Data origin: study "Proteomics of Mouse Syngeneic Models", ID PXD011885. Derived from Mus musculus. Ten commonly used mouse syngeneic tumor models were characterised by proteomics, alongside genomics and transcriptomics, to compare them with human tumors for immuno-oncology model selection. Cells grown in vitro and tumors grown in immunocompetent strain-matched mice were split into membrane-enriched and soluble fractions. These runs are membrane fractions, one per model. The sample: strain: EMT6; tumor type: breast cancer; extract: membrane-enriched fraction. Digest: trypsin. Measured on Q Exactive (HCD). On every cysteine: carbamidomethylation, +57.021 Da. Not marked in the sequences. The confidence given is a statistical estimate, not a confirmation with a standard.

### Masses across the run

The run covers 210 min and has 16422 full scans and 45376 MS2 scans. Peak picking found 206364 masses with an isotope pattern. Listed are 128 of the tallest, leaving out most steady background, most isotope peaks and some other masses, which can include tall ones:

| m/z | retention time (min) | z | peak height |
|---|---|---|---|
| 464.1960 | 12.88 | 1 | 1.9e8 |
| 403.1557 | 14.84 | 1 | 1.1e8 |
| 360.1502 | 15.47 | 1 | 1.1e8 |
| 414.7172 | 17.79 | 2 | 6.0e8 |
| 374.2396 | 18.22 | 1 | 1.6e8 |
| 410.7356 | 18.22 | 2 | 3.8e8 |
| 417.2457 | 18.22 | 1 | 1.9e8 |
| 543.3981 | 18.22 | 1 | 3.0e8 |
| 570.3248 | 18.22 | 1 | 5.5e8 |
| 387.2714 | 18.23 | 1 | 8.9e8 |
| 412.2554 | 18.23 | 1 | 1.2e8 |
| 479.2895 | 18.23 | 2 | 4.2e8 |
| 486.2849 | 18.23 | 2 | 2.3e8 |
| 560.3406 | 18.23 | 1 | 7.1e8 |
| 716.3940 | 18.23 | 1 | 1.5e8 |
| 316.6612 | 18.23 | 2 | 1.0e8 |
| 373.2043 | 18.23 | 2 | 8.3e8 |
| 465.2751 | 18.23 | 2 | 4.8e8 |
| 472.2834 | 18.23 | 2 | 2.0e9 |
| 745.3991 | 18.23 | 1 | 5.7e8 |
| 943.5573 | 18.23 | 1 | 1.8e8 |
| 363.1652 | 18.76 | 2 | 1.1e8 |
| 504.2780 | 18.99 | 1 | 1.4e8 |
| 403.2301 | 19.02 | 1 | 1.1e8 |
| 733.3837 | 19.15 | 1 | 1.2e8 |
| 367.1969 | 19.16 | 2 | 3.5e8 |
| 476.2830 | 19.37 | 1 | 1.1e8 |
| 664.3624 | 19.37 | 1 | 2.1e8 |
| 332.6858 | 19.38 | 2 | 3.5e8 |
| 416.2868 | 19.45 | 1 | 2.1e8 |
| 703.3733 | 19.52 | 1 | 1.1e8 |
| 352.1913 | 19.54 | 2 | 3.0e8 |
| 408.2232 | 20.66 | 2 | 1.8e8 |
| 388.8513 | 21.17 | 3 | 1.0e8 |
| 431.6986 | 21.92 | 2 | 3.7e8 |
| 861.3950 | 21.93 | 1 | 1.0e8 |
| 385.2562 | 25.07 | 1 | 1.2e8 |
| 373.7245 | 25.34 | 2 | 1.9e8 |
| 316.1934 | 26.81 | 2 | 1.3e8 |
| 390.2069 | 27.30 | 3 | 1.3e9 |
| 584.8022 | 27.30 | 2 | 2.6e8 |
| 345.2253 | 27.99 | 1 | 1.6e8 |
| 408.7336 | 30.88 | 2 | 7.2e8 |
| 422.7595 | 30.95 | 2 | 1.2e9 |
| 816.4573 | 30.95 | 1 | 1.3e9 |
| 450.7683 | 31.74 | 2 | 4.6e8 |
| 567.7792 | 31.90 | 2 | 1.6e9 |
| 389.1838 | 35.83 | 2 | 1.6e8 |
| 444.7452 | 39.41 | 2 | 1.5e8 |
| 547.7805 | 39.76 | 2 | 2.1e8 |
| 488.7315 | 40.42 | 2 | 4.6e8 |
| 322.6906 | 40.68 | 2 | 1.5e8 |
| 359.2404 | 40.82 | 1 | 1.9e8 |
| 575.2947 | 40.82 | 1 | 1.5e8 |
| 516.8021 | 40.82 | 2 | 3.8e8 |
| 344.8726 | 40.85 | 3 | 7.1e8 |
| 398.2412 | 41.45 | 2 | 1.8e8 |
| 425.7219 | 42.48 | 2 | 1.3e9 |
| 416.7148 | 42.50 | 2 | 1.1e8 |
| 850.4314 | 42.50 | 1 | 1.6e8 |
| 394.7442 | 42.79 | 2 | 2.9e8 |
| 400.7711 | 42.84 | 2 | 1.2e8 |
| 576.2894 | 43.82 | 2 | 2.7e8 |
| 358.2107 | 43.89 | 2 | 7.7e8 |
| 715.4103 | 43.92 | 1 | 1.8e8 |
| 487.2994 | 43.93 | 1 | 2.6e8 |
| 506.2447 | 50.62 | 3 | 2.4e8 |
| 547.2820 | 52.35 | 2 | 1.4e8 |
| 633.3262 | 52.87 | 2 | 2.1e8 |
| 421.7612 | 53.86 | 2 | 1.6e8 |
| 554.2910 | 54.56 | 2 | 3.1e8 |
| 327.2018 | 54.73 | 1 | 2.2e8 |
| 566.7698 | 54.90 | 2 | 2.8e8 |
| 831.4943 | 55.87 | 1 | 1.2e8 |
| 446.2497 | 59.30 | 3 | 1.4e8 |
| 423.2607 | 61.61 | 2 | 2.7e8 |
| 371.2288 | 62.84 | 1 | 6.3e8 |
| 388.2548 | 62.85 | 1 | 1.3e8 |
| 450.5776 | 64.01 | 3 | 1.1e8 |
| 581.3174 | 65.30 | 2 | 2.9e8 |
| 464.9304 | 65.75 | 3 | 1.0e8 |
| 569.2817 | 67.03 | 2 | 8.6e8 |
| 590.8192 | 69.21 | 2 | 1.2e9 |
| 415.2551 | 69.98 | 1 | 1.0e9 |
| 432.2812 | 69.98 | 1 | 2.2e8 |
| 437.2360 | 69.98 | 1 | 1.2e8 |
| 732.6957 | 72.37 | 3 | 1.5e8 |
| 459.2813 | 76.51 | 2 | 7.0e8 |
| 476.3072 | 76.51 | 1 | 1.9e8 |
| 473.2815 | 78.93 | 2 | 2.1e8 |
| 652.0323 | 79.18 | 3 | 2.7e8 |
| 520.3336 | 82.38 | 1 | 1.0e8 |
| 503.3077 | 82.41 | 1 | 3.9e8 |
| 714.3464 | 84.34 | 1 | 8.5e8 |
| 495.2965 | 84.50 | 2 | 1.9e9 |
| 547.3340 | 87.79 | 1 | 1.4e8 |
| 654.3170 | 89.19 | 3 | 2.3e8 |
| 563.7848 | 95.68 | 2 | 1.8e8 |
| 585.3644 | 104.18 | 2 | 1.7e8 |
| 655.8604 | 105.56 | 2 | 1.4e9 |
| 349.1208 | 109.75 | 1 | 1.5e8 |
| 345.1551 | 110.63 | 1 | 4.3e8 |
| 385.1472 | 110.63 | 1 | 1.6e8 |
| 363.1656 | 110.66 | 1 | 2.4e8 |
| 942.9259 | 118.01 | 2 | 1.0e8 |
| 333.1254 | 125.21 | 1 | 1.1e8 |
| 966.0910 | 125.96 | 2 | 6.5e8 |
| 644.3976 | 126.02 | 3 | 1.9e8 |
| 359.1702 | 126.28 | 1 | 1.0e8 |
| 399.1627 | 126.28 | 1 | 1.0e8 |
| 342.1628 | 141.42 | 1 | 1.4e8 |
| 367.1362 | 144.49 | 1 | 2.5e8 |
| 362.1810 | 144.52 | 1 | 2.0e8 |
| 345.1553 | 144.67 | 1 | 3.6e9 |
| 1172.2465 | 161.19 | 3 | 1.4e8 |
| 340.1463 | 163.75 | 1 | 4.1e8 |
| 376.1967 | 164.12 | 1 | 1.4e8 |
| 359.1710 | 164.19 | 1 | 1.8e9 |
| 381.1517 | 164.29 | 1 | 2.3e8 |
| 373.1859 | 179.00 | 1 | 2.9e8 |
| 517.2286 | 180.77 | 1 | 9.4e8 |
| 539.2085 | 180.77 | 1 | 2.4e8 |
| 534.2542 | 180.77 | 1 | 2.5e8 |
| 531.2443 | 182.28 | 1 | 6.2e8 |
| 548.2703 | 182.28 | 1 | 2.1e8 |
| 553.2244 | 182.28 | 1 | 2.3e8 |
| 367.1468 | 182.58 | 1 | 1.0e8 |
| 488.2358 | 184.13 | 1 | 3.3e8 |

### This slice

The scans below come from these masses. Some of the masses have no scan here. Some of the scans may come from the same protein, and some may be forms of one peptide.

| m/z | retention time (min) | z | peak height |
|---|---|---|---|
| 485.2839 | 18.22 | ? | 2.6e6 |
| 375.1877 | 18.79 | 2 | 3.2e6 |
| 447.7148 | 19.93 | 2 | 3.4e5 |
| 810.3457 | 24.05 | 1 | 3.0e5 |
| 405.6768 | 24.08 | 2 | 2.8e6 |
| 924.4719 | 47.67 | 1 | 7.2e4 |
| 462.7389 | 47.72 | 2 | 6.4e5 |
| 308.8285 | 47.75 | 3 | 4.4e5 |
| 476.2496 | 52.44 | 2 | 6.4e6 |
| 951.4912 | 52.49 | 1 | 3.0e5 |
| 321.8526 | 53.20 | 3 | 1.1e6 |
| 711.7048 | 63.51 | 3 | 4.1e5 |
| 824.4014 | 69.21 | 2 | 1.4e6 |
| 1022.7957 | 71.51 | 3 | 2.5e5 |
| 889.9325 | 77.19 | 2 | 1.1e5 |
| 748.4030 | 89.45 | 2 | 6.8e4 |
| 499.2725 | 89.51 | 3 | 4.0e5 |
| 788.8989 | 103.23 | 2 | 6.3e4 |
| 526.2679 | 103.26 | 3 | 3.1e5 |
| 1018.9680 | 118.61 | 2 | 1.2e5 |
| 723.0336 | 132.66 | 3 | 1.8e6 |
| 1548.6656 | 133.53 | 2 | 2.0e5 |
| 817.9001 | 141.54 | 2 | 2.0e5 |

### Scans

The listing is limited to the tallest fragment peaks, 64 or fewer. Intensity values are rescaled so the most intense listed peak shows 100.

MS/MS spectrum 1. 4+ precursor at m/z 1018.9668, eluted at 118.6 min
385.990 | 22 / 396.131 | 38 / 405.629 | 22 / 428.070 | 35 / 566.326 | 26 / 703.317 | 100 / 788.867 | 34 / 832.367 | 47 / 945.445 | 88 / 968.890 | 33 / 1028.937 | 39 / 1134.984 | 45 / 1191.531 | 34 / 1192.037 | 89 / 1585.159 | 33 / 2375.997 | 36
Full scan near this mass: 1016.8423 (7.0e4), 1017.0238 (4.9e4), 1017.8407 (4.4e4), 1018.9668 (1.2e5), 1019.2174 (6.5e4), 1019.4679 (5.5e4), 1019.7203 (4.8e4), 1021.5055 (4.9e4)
Labelled peaks: 703.317 is y6; 1192.037 is b20 2+ 13C; 945.445 is y8; 832.367 is y7; 1134.984 is b19 2+; 1028.937 is b17 2+; 1191.531 is b20 2+
Match: TQQFFDEAELHHQQMADPDLLEESSSLLEPNEMGR picked at isotope +1 [about even]
Source protein: V-type proton ATPase 116 kDa subunit a 1 (Atp6v0a1, Q9Z1G4), if the peptide is right

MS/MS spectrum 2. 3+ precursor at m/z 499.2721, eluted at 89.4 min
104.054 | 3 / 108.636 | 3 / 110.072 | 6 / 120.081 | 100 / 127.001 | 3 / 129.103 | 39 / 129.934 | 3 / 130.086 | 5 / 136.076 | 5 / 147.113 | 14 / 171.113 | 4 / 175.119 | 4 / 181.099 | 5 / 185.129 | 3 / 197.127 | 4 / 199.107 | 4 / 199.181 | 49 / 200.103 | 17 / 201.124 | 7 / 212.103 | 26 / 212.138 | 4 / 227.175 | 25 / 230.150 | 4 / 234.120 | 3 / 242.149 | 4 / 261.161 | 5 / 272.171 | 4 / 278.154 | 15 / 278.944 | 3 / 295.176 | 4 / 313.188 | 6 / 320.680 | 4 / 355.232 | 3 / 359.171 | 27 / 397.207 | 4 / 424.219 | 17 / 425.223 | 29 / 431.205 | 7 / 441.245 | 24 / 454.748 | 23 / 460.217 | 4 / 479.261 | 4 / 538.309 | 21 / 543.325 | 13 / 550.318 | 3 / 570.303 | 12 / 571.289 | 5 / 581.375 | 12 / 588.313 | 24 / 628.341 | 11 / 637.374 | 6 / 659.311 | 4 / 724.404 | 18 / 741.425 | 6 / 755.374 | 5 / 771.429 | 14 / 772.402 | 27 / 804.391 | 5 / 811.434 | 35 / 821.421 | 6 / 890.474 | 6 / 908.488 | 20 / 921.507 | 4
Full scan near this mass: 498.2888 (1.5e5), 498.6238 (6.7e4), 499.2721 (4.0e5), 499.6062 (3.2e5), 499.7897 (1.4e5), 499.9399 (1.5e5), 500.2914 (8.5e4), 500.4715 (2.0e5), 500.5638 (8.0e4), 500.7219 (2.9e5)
Labelled peaks: 120.081 is immonium F; 129.103 is y1-H2O; 811.434 is y7; 425.223 is y3; 359.171 is int. PNF; 772.402 is b7; 212.103 is int. PN; 441.245 is b4; 588.313 is b5; 454.748 is y8 2+; 538.309 is y4; 908.488 is y8; 724.404 is y6; 424.219 is b4-NH3; 278.154 is y2; 147.113 is y1; 570.303 is b5-H2O; 890.474 is y8-H2O; 637.374 is y5; 181.099 is int. TP-H2O; 130.086 is y1-NH3; 571.289 is b5-NH3; 261.161 is int. LF; 755.374 is b7-NH3; 212.138 is b2-H2O; 199.107 is int. TP; 171.113 is int. TP-CO; 230.150 is b2; 460.217 is int. TPNF; 104.054 is immonium M
Match: KTPNFPSSVLFMK [almost certain]
Source protein: Myoferlin (Myof, Q69ZN7)

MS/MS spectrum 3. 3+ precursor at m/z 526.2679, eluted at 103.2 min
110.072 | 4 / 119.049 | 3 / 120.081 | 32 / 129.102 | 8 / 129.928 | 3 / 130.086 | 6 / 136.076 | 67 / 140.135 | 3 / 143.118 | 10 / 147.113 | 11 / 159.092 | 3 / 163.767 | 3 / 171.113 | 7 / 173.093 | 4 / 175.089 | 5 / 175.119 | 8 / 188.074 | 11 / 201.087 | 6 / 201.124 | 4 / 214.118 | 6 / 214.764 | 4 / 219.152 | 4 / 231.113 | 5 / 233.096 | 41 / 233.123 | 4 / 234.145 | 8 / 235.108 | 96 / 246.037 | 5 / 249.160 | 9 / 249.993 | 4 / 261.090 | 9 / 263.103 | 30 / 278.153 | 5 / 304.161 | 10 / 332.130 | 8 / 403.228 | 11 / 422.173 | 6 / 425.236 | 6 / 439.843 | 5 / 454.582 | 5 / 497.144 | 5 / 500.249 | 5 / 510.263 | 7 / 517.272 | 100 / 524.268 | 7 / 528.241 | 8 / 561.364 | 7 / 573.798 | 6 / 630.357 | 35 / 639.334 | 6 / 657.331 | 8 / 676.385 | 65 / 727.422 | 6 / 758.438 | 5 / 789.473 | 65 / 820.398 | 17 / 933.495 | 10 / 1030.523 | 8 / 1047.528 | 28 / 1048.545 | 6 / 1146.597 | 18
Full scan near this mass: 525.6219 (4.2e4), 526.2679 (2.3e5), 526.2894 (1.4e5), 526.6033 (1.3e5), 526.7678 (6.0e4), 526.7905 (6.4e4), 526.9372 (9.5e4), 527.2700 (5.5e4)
Labelled peaks: 136.076 is immonium Y; 233.096 is a2; 1047.528 is y8; 1146.597 is y9; 820.398 is y6; 147.113 is y1; 933.495 is y7; 261.090 is b2; 332.130 is b3; 129.102 is y1-H2O; 524.268 is y8 2+; 639.334 is y5-H2O; 573.798 is y9 2+; 130.086 is y1-NH3; 278.153 is y2; 110.072 is immonium H
Match: MEAVVNLYHELMK [almost certain]
Source protein: Very long chain fatty acid elongase 1 (Elovl1, Q9JLJ5)

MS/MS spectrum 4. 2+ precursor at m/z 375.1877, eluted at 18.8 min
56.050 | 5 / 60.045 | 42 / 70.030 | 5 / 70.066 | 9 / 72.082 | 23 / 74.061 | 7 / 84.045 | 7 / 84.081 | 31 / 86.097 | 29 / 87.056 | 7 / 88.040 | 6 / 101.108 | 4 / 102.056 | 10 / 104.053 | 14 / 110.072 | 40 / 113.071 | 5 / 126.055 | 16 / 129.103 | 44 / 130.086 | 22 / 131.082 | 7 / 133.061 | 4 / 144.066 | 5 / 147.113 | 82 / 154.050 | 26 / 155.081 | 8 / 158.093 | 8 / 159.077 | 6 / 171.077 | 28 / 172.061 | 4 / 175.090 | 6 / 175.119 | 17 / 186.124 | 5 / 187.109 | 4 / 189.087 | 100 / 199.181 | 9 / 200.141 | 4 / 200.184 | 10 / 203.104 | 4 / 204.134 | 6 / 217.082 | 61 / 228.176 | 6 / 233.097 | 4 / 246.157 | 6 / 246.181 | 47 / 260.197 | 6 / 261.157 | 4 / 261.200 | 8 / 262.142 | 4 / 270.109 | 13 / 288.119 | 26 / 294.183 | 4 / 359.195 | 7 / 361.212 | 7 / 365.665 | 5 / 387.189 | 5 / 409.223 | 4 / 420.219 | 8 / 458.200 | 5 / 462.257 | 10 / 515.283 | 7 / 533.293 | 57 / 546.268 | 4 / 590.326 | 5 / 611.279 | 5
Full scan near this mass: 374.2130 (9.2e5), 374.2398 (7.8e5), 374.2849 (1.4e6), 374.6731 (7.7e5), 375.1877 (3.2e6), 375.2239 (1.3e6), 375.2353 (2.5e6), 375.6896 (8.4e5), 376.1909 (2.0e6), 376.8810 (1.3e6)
Labelled peaks: 189.087 is a2; 147.113 is y1; 217.082 is b2; 533.293 is y5; 246.181 is y2; 129.103 is y1-H2O; 60.045 is a1; 84.081 is immonium K-NH3; 288.119 is b3; 72.082 is immonium V; 130.086 is y1-NH3; 270.109 is b3-H2O; 102.056 is immonium E; 462.257 is y4; 84.045 is immonium E-H2O; 74.061 is immonium T; 515.283 is y5-H2O; 361.212 is y3; 88.040 is immonium D; 387.189 is int. ATDV; 101.108 is immonium K
Match: SEATDVK [almost certain]
Source protein: Myoferlin (Myof, Q69ZN7)

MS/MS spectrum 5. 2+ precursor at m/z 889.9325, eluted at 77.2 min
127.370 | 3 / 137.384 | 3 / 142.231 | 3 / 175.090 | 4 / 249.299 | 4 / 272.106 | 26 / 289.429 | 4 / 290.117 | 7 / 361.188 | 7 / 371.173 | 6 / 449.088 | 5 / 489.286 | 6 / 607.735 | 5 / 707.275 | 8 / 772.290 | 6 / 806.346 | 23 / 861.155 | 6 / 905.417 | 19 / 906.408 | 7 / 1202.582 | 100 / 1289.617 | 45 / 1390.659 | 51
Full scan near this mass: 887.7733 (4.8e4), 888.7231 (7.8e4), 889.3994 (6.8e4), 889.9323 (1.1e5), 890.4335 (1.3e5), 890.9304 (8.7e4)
Labelled peaks: 1202.582 is y11; 1390.659 is y13; 1289.617 is y12; 272.106 is b3-H2O; 806.346 is y7; 905.417 is y8; 707.275 is y6; 290.117 is b3; 371.173 is b4-H2O; 175.090 is a2
Match: MASVTSPSLVVECGGER [highly likely]
Source protein: Myoferlin (Myof, Q69ZN7)

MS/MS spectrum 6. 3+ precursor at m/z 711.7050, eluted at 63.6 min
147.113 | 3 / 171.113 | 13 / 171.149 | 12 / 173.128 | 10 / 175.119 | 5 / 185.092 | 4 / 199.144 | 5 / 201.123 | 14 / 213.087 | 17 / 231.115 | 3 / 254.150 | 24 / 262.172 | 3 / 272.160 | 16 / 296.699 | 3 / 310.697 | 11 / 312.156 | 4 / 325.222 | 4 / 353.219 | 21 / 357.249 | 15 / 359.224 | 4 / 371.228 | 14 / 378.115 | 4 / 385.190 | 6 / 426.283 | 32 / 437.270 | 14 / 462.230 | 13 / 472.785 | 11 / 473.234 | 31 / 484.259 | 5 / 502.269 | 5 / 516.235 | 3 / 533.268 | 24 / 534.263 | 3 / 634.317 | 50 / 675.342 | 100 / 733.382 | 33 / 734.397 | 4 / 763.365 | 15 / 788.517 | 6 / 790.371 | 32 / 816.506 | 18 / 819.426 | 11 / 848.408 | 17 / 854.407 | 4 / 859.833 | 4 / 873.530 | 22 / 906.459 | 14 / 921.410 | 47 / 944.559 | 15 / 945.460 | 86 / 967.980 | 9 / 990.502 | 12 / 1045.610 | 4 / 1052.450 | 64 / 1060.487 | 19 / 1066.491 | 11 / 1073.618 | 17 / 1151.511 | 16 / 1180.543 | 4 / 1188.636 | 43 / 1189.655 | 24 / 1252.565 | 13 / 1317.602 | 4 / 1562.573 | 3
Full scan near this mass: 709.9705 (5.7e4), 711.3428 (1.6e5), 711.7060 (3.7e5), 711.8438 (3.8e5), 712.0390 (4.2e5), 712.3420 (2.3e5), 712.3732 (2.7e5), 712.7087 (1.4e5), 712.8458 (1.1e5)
Labelled peaks: 945.460 is y9; 634.317 is y6; 1188.636 is b12; 733.382 is y7; 426.283 is b4; 473.234 is y9 2+; 533.268 is y5; 254.150 is int. PVG; 873.530 is b9; 1060.487 is y10; 816.506 is b8; 213.087 is int. DP; 848.408 is y8; 1073.618 is b11; 272.160 is int. VTA; 944.559 is b10; 437.270 is b9 2+; 201.123 is int. VT; 906.459 is b19-H2O 2+; 171.113 is int. VA; 462.230 is y4; 171.149 is a2; 310.697 is b6 2+; 472.785 is b10 2+; 173.128 is int. VT-CO; 967.980 is y19 2+; 788.517 is a8; 175.119 is y1; 199.144 is b2; 312.156 is int. PDV; 854.407 is y17 2+; 359.224 is b7 2+; 1317.602 is y13; 1045.610 is a11; 185.092 is int. DP-CO; 262.172 is b5 2+; 516.235 is y5-NH3
Match: VVARPPPVGAEDPDVTASAER [almost certain]
Source protein: Induced myeloid leukemia cell differentiation protein Mcl-1 homolog (Mcl1, P97287)

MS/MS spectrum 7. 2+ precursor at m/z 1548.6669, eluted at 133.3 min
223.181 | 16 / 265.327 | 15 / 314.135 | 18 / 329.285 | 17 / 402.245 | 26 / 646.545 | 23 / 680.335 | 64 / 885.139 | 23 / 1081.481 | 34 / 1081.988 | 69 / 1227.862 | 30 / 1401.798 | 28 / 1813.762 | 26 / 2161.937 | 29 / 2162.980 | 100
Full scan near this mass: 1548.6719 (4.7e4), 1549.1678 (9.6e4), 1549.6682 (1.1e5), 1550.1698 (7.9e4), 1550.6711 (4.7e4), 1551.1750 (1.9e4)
Labelled peaks: 1081.988 is y17 2+ 13C; 680.335 is y5; 1081.481 is y17 2+; 2161.937 is y17; 402.245 is y3; 314.135 is int. PSE
Match: AASPSEMTCPPGWEWEDDAWIYDINR [about even]
Source protein: Myoferlin (Myof, Q69ZN7), if the peptide is right

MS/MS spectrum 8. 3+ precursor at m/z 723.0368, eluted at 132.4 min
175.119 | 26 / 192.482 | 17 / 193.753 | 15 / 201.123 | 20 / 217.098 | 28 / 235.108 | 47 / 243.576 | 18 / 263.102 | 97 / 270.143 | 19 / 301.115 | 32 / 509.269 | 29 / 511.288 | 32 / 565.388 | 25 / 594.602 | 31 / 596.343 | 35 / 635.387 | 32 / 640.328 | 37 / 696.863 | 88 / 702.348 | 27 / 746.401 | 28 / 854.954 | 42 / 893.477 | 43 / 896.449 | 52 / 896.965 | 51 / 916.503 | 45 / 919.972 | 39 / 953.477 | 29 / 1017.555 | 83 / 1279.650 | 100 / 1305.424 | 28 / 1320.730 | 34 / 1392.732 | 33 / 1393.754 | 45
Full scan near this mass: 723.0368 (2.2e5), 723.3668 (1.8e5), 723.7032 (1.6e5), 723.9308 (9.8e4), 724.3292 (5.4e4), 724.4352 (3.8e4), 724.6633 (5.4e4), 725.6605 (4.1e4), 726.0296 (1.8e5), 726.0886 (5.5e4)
Labelled peaks: 1279.650 is y11; 263.102 is b2; 696.863 is y12 2+; 1017.555 is y9; 896.449 is y16 2+; 235.108 is a2; 916.503 is y8; 640.328 is y11 2+; 1392.732 is y12; 301.115 is int. GQD; 635.387 is y5; 509.269 is y9 2+; 746.401 is y13 2+; 175.119 is y1; 201.123 is int. SL
Match: FDLGQDVIDFTGHSLALYR [almost certain]
Source protein: Rab GDP dissociation inhibitor beta (Gdi2, Q61598)

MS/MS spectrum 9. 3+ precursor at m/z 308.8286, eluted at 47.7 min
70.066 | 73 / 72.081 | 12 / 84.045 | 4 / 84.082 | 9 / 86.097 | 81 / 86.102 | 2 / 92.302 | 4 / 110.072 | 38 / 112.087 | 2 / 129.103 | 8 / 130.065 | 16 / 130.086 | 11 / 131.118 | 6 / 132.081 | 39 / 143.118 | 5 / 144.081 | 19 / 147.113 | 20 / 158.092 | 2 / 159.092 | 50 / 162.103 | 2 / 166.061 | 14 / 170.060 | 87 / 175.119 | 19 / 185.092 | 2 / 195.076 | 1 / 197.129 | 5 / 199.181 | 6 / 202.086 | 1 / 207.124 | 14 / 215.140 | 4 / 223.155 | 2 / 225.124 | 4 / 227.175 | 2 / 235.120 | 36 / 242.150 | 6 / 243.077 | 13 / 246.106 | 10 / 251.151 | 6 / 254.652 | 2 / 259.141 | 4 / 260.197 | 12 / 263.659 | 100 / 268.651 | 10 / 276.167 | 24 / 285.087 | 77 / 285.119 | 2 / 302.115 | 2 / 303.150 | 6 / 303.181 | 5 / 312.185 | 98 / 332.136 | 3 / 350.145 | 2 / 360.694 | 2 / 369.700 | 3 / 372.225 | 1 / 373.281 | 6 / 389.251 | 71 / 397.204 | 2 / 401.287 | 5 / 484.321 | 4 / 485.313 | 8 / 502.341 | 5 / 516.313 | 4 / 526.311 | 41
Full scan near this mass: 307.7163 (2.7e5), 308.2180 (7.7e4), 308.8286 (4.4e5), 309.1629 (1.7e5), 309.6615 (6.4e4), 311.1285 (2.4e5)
Labelled peaks: 263.659 is y4 2+; 312.185 is y5 2+; 86.097 is immonium L/I; 70.066 is immonium P; 389.251 is y3; 159.092 is immonium W; 526.311 is y4; 110.072 is immonium H; 235.120 is int. PH; 276.167 is y2; 175.119 is y1; 207.124 is int. PH-CO; 303.150 is parent-NH3 3+; 251.151 is int. HL; 197.129 is int. LT-H2O; 303.181 is y5-H2O 2+; 259.141 is y2-NH3; 215.140 is int. LT; 369.700 is y6 2+; 360.694 is y6-H2O 2+; 254.652 is y4-H2O 2+; 223.155 is int. HL-CO; 302.115 is b2; 112.087 is immonium R-NH3; 350.145 is int. DPH; 158.092 is y1-NH3; 372.225 is y3-NH3
Match: WDPHLTR [almost certain]
Source protein: Mannosyl-oligosaccharide glucosidase (Mogs, Q80UM7)

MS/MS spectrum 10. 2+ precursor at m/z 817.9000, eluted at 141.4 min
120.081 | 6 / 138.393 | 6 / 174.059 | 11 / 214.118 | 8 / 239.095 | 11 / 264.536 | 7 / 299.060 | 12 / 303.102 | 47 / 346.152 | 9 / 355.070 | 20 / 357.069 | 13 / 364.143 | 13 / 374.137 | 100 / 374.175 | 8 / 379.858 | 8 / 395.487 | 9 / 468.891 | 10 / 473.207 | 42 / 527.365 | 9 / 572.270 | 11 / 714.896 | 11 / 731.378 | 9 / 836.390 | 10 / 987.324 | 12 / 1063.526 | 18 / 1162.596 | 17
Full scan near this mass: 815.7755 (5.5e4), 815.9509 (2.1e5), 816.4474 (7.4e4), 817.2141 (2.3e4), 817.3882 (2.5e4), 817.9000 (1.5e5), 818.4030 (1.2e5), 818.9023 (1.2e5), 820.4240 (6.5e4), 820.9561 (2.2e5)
Labelled peaks: 374.137 is b3; 303.102 is b2; 473.207 is b4; 1063.526 is y8; 1162.596 is y9; 174.059 is b1; 572.270 is b5; 836.390 is y6; 731.378 is y12 2+; 214.118 is int. VN
Match: [Acetyl]-MEAVVNLYHELM[Oxidation]K [almost certain]
Source protein: Very long chain fatty acid elongase 1 (Elovl1, Q9JLJ5)

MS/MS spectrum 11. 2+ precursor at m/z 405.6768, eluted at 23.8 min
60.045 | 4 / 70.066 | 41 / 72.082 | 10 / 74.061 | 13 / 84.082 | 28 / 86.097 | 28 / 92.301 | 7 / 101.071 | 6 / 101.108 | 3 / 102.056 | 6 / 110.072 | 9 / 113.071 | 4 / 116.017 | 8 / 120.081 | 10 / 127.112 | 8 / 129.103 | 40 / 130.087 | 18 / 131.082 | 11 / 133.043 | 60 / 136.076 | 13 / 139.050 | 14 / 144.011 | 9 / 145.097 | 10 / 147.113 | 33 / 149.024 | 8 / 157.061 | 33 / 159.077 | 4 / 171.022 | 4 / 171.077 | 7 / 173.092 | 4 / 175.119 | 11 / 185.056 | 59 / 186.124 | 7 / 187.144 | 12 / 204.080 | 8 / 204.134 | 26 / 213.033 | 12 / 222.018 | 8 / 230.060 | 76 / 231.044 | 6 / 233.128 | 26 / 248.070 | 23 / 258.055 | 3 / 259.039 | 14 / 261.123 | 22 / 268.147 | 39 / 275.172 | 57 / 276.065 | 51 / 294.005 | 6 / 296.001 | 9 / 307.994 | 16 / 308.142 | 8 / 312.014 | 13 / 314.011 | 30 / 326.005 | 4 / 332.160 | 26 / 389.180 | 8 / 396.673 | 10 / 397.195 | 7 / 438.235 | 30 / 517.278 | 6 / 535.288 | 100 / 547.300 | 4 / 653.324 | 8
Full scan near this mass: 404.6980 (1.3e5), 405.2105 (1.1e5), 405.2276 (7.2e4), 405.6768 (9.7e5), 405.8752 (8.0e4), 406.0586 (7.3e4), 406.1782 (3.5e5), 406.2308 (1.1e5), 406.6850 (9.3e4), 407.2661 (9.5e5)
Labelled peaks: 535.288 is y5; 133.043 is a1; 275.172 is y3; 276.065 is b2; 70.066 is immonium P; 129.103 is y1-H2O; 268.147 is y5 2+; 147.113 is y1; 438.235 is y4; 84.082 is immonium K-NH3; 332.160 is int. PYA; 204.134 is y2; 233.128 is int. PY-CO; 248.070 is a2; 261.123 is int. PY; 130.087 is y1-NH3; 136.076 is immonium Y; 396.673 is parent-H2O 2+; 389.180 is int. PYAG; 186.124 is y2-H2O; 101.108 is immonium K; 258.055 is b2-H2O
Match: CDPYAGK [almost certain]
Source protein: Myoferlin (Myof, Q69ZN7)

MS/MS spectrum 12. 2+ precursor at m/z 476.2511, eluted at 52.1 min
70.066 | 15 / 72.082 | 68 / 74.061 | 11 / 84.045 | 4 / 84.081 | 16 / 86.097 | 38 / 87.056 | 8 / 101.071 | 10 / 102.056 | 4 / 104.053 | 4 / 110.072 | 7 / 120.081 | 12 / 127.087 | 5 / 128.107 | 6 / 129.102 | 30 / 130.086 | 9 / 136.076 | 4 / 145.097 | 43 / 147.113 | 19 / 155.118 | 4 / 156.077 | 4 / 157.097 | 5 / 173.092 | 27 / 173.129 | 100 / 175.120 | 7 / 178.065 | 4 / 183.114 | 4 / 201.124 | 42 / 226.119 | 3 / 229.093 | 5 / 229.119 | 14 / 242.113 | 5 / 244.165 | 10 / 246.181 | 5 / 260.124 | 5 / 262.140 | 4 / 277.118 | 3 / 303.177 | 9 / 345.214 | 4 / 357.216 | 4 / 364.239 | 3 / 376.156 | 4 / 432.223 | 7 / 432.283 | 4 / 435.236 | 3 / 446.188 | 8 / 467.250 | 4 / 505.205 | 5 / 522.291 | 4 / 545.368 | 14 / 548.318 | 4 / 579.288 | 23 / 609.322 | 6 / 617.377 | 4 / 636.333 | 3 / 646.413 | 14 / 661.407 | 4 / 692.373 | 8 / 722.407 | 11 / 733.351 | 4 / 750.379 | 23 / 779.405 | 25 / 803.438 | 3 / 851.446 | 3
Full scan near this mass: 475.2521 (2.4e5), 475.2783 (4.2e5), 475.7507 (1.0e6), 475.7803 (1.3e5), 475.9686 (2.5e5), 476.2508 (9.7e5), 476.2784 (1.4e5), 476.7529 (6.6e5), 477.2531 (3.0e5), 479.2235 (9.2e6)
Labelled peaks: 145.097 is a2; 86.097 is immonium L/I; 173.092 is b2; 779.405 is y6; 579.288 is y4; 120.081 is immonium F; 74.061 is a1; 101.071 is immonium Q; 303.177 is y2; 692.373 is y5; 432.223 is y3; 175.120 is y1; 242.113 is b3-H2O; 260.124 is b3; 102.056 is immonium E; 84.045 is immonium E-H2O
Match: TASLFEQR [almost certain]
Source protein: Myoferlin (Myof, Q69ZN7)

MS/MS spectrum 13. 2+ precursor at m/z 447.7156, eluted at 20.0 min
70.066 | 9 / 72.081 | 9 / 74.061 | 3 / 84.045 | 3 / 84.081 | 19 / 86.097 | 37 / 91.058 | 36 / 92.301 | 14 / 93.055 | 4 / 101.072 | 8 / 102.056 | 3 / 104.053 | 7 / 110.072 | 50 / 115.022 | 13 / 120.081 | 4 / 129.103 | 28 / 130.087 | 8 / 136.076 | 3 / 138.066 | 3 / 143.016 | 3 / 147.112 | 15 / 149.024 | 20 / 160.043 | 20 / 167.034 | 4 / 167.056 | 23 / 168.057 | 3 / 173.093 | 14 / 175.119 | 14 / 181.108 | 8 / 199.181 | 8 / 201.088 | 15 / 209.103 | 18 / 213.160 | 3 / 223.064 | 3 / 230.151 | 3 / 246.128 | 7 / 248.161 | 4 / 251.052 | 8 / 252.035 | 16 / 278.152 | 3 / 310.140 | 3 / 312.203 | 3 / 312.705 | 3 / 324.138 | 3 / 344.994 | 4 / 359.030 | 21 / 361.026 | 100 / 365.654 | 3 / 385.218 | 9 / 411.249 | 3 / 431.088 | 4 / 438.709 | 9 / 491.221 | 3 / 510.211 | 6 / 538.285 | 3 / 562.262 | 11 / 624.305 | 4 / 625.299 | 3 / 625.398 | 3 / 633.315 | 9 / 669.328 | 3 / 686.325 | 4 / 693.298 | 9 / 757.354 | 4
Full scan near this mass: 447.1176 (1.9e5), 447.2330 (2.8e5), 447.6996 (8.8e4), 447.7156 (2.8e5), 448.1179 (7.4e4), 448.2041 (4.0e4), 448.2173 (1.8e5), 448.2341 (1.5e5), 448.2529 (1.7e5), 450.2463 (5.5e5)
Labelled peaks: 110.072 is immonium H; 129.103 is y1-H2O; 84.081 is immonium K-NH3; 209.103 is b2; 147.112 is y1; 438.709 is parent-H2O 2+; 385.218 is y3; 130.087 is y1-NH3; 181.108 is a2; 510.211 is b4; 686.325 is y5; 248.161 is y2; 757.354 is y6; 365.654 is b6-H2O 2+; 74.061 is immonium T; 324.138 is b5 2+; 230.151 is y2-H2O
Match: HAWDHTK [almost certain]
Source protein: Nucleolar protein 16 (Nop16, Q9CPT5)

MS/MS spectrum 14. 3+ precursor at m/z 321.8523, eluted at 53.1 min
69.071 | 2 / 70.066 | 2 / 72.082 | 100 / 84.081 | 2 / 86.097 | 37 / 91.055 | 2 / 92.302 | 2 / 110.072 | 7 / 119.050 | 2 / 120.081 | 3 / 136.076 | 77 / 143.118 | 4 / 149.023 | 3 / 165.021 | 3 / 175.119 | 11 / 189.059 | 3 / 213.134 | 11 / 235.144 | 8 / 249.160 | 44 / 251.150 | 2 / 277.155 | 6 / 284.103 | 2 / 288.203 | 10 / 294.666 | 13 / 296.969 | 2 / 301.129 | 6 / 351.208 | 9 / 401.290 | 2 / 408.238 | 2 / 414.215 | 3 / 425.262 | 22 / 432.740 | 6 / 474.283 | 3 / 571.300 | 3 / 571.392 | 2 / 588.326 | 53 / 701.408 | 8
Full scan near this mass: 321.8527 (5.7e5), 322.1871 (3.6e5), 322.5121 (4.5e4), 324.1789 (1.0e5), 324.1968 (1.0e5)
Labelled peaks: 72.082 is immonium V; 136.076 is immonium Y; 588.326 is y4; 249.160 is int. YI-CO; 86.097 is immonium L/I; 425.262 is y3; 294.666 is y4 2+; 175.119 is y1; 213.134 is y3 2+; 288.203 is y2; 351.208 is y5 2+; 235.144 is a2; 701.408 is y5; 110.072 is immonium H; 301.129 is int. YH; 432.740 is y6 2+; 277.155 is int. YI; 414.215 is int. IYH; 571.300 is y4-NH3; 408.238 is y3-NH3; 251.150 is int. HL
Match: VYIYHLR [almost certain]
Source protein: Myoferlin (Myof, Q69ZN7)

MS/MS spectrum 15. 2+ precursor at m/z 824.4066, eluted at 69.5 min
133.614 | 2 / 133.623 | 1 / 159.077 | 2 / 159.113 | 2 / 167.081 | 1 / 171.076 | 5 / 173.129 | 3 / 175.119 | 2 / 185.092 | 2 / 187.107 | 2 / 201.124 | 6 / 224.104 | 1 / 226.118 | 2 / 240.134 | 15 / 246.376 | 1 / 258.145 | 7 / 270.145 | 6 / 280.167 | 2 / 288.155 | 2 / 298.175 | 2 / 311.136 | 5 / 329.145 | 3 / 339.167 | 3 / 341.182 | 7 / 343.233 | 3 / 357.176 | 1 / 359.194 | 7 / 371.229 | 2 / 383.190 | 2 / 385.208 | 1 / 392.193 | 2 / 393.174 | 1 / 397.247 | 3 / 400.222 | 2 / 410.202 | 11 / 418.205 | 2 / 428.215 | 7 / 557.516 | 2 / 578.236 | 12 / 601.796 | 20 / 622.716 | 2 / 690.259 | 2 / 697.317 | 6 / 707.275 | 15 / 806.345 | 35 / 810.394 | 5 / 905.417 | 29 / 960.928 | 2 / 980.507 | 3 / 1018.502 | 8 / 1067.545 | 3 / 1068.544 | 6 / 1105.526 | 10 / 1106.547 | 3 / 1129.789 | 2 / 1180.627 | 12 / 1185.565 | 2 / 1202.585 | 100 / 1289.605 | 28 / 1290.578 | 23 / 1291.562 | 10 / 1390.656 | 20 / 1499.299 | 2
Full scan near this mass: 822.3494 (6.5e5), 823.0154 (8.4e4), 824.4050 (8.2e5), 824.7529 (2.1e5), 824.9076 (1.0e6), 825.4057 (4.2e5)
Compared with scan 5, this peptide measures about 131.05 Da lighter. The peaks in common include scan 5's y6, y7, y8, y11, y12 and y13.
Labelled peaks: 1202.585 is y11; 806.345 is y7; 905.417 is y8; 1289.605 is y12; 601.796 is y11 2+; 1390.656 is y13; 240.134 is b3-H2O; 707.275 is y6; 578.236 is y5; 1105.526 is y10; 1018.502 is y9; 428.215 is b5-H2O; 359.194 is b4; 341.182 is b4-H2O; 258.145 is b3; 270.145 is int. SVT-H2O; 201.124 is int. VT; 397.247 is int. PSLV; 173.129 is int. VT-CO; 185.092 is int. SP; 175.119 is y1; 1185.565 is y11-NH3; 159.077 is b2; 418.205 is y4; 298.175 is int. PSL; 187.107 is int. SV; 288.155 is int. SVT; 159.113 is int. SV-CO; 690.259 is y6-NH3; 280.167 is int. PSL-H2O; 167.081 is int. SP-H2O; 385.208 is int. VTSP
Match: ASVTSPSLVVECGGER [almost certain]
Source protein: Myoferlin (Myof, Q69ZN7)

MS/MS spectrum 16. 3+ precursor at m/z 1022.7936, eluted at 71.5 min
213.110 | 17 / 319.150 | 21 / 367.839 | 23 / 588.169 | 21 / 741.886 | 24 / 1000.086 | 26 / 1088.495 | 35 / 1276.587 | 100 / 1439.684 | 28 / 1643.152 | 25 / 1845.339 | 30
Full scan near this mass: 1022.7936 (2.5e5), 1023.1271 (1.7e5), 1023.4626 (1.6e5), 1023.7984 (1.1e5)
Labelled peaks: 1276.587 is y10; 1439.684 is y11
Match: YGEINFEDLNSEQSYNKSFCYSRSK picked at isotope +1 [about even]; alternatively LEGHLESQTNDSTNTYTSPTEAVEEEGK [less likely]
The evidence is split between these peptides.
Source protein: Retinol dehydrogenase 14 (Rdh14, Q9ERI6), if the peptide is right

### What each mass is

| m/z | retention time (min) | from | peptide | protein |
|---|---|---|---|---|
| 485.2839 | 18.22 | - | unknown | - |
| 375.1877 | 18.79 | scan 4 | SEATDVK | Myof |
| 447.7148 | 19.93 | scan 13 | HAWDHTK | Nop16 |
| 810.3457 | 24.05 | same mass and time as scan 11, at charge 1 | CDPYAGK | Myof |
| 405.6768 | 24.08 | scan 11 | CDPYAGK | Myof |
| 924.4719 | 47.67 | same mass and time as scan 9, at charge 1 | WDPHLTR | Mogs |
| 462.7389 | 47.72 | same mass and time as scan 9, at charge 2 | WDPHLTR | Mogs |
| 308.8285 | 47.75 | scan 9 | WDPHLTR | Mogs |
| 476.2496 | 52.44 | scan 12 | TASLFEQR | Myof |
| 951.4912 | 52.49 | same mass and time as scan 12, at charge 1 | TASLFEQR | Myof |
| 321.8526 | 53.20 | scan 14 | VYIYHLR | Myof |
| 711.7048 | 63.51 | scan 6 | VVARPPPVGAEDPDVTASAER | Mcl1 |
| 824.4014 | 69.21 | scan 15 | ASVTSPSLVVECGGER | Myof |
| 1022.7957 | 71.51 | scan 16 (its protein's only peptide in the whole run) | YGEINFEDLNSEQSYNKSFCYSRSK picked at isotope +1 (uncertain) | Rdh14, if the peptide is right (rests on one peptide) |
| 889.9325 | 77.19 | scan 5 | MASVTSPSLVVECGGER | Myof |
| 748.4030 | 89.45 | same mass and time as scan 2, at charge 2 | KTPNFPSSVLFMK | Myof |
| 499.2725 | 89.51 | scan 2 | KTPNFPSSVLFMK | Myof |
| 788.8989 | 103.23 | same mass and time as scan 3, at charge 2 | MEAVVNLYHELMK | Elovl1 |
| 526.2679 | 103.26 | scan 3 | MEAVVNLYHELMK | Elovl1 |
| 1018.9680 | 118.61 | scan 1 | TQQFFDEAELHHQQMADPDLLEESSSLLEPNEMGR picked at isotope +1 (uncertain) | Atp6v0a1, if the peptide is right |
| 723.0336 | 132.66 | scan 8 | FDLGQDVIDFTGHSLALYR | Gdi2 |
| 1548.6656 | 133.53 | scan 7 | AASPSEMTCPPGWEWEDDAWIYDINR (uncertain) | Myof, if the peptide is right |
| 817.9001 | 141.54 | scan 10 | [Acetyl]-MEAVVNLYHELM[Oxidation]K | Elovl1 |

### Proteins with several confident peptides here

- Scans 2, 4, 5, 11, 12, 14 and 15: 7 peptides of Myoferlin (Myof, Q69ZN7). These scans cover residues 729-735, 1123-1129, 1308-1324, 1335-1347, 1389-1395 and 1924-1931 of its 2048 residues. Scan 7 may belong here too.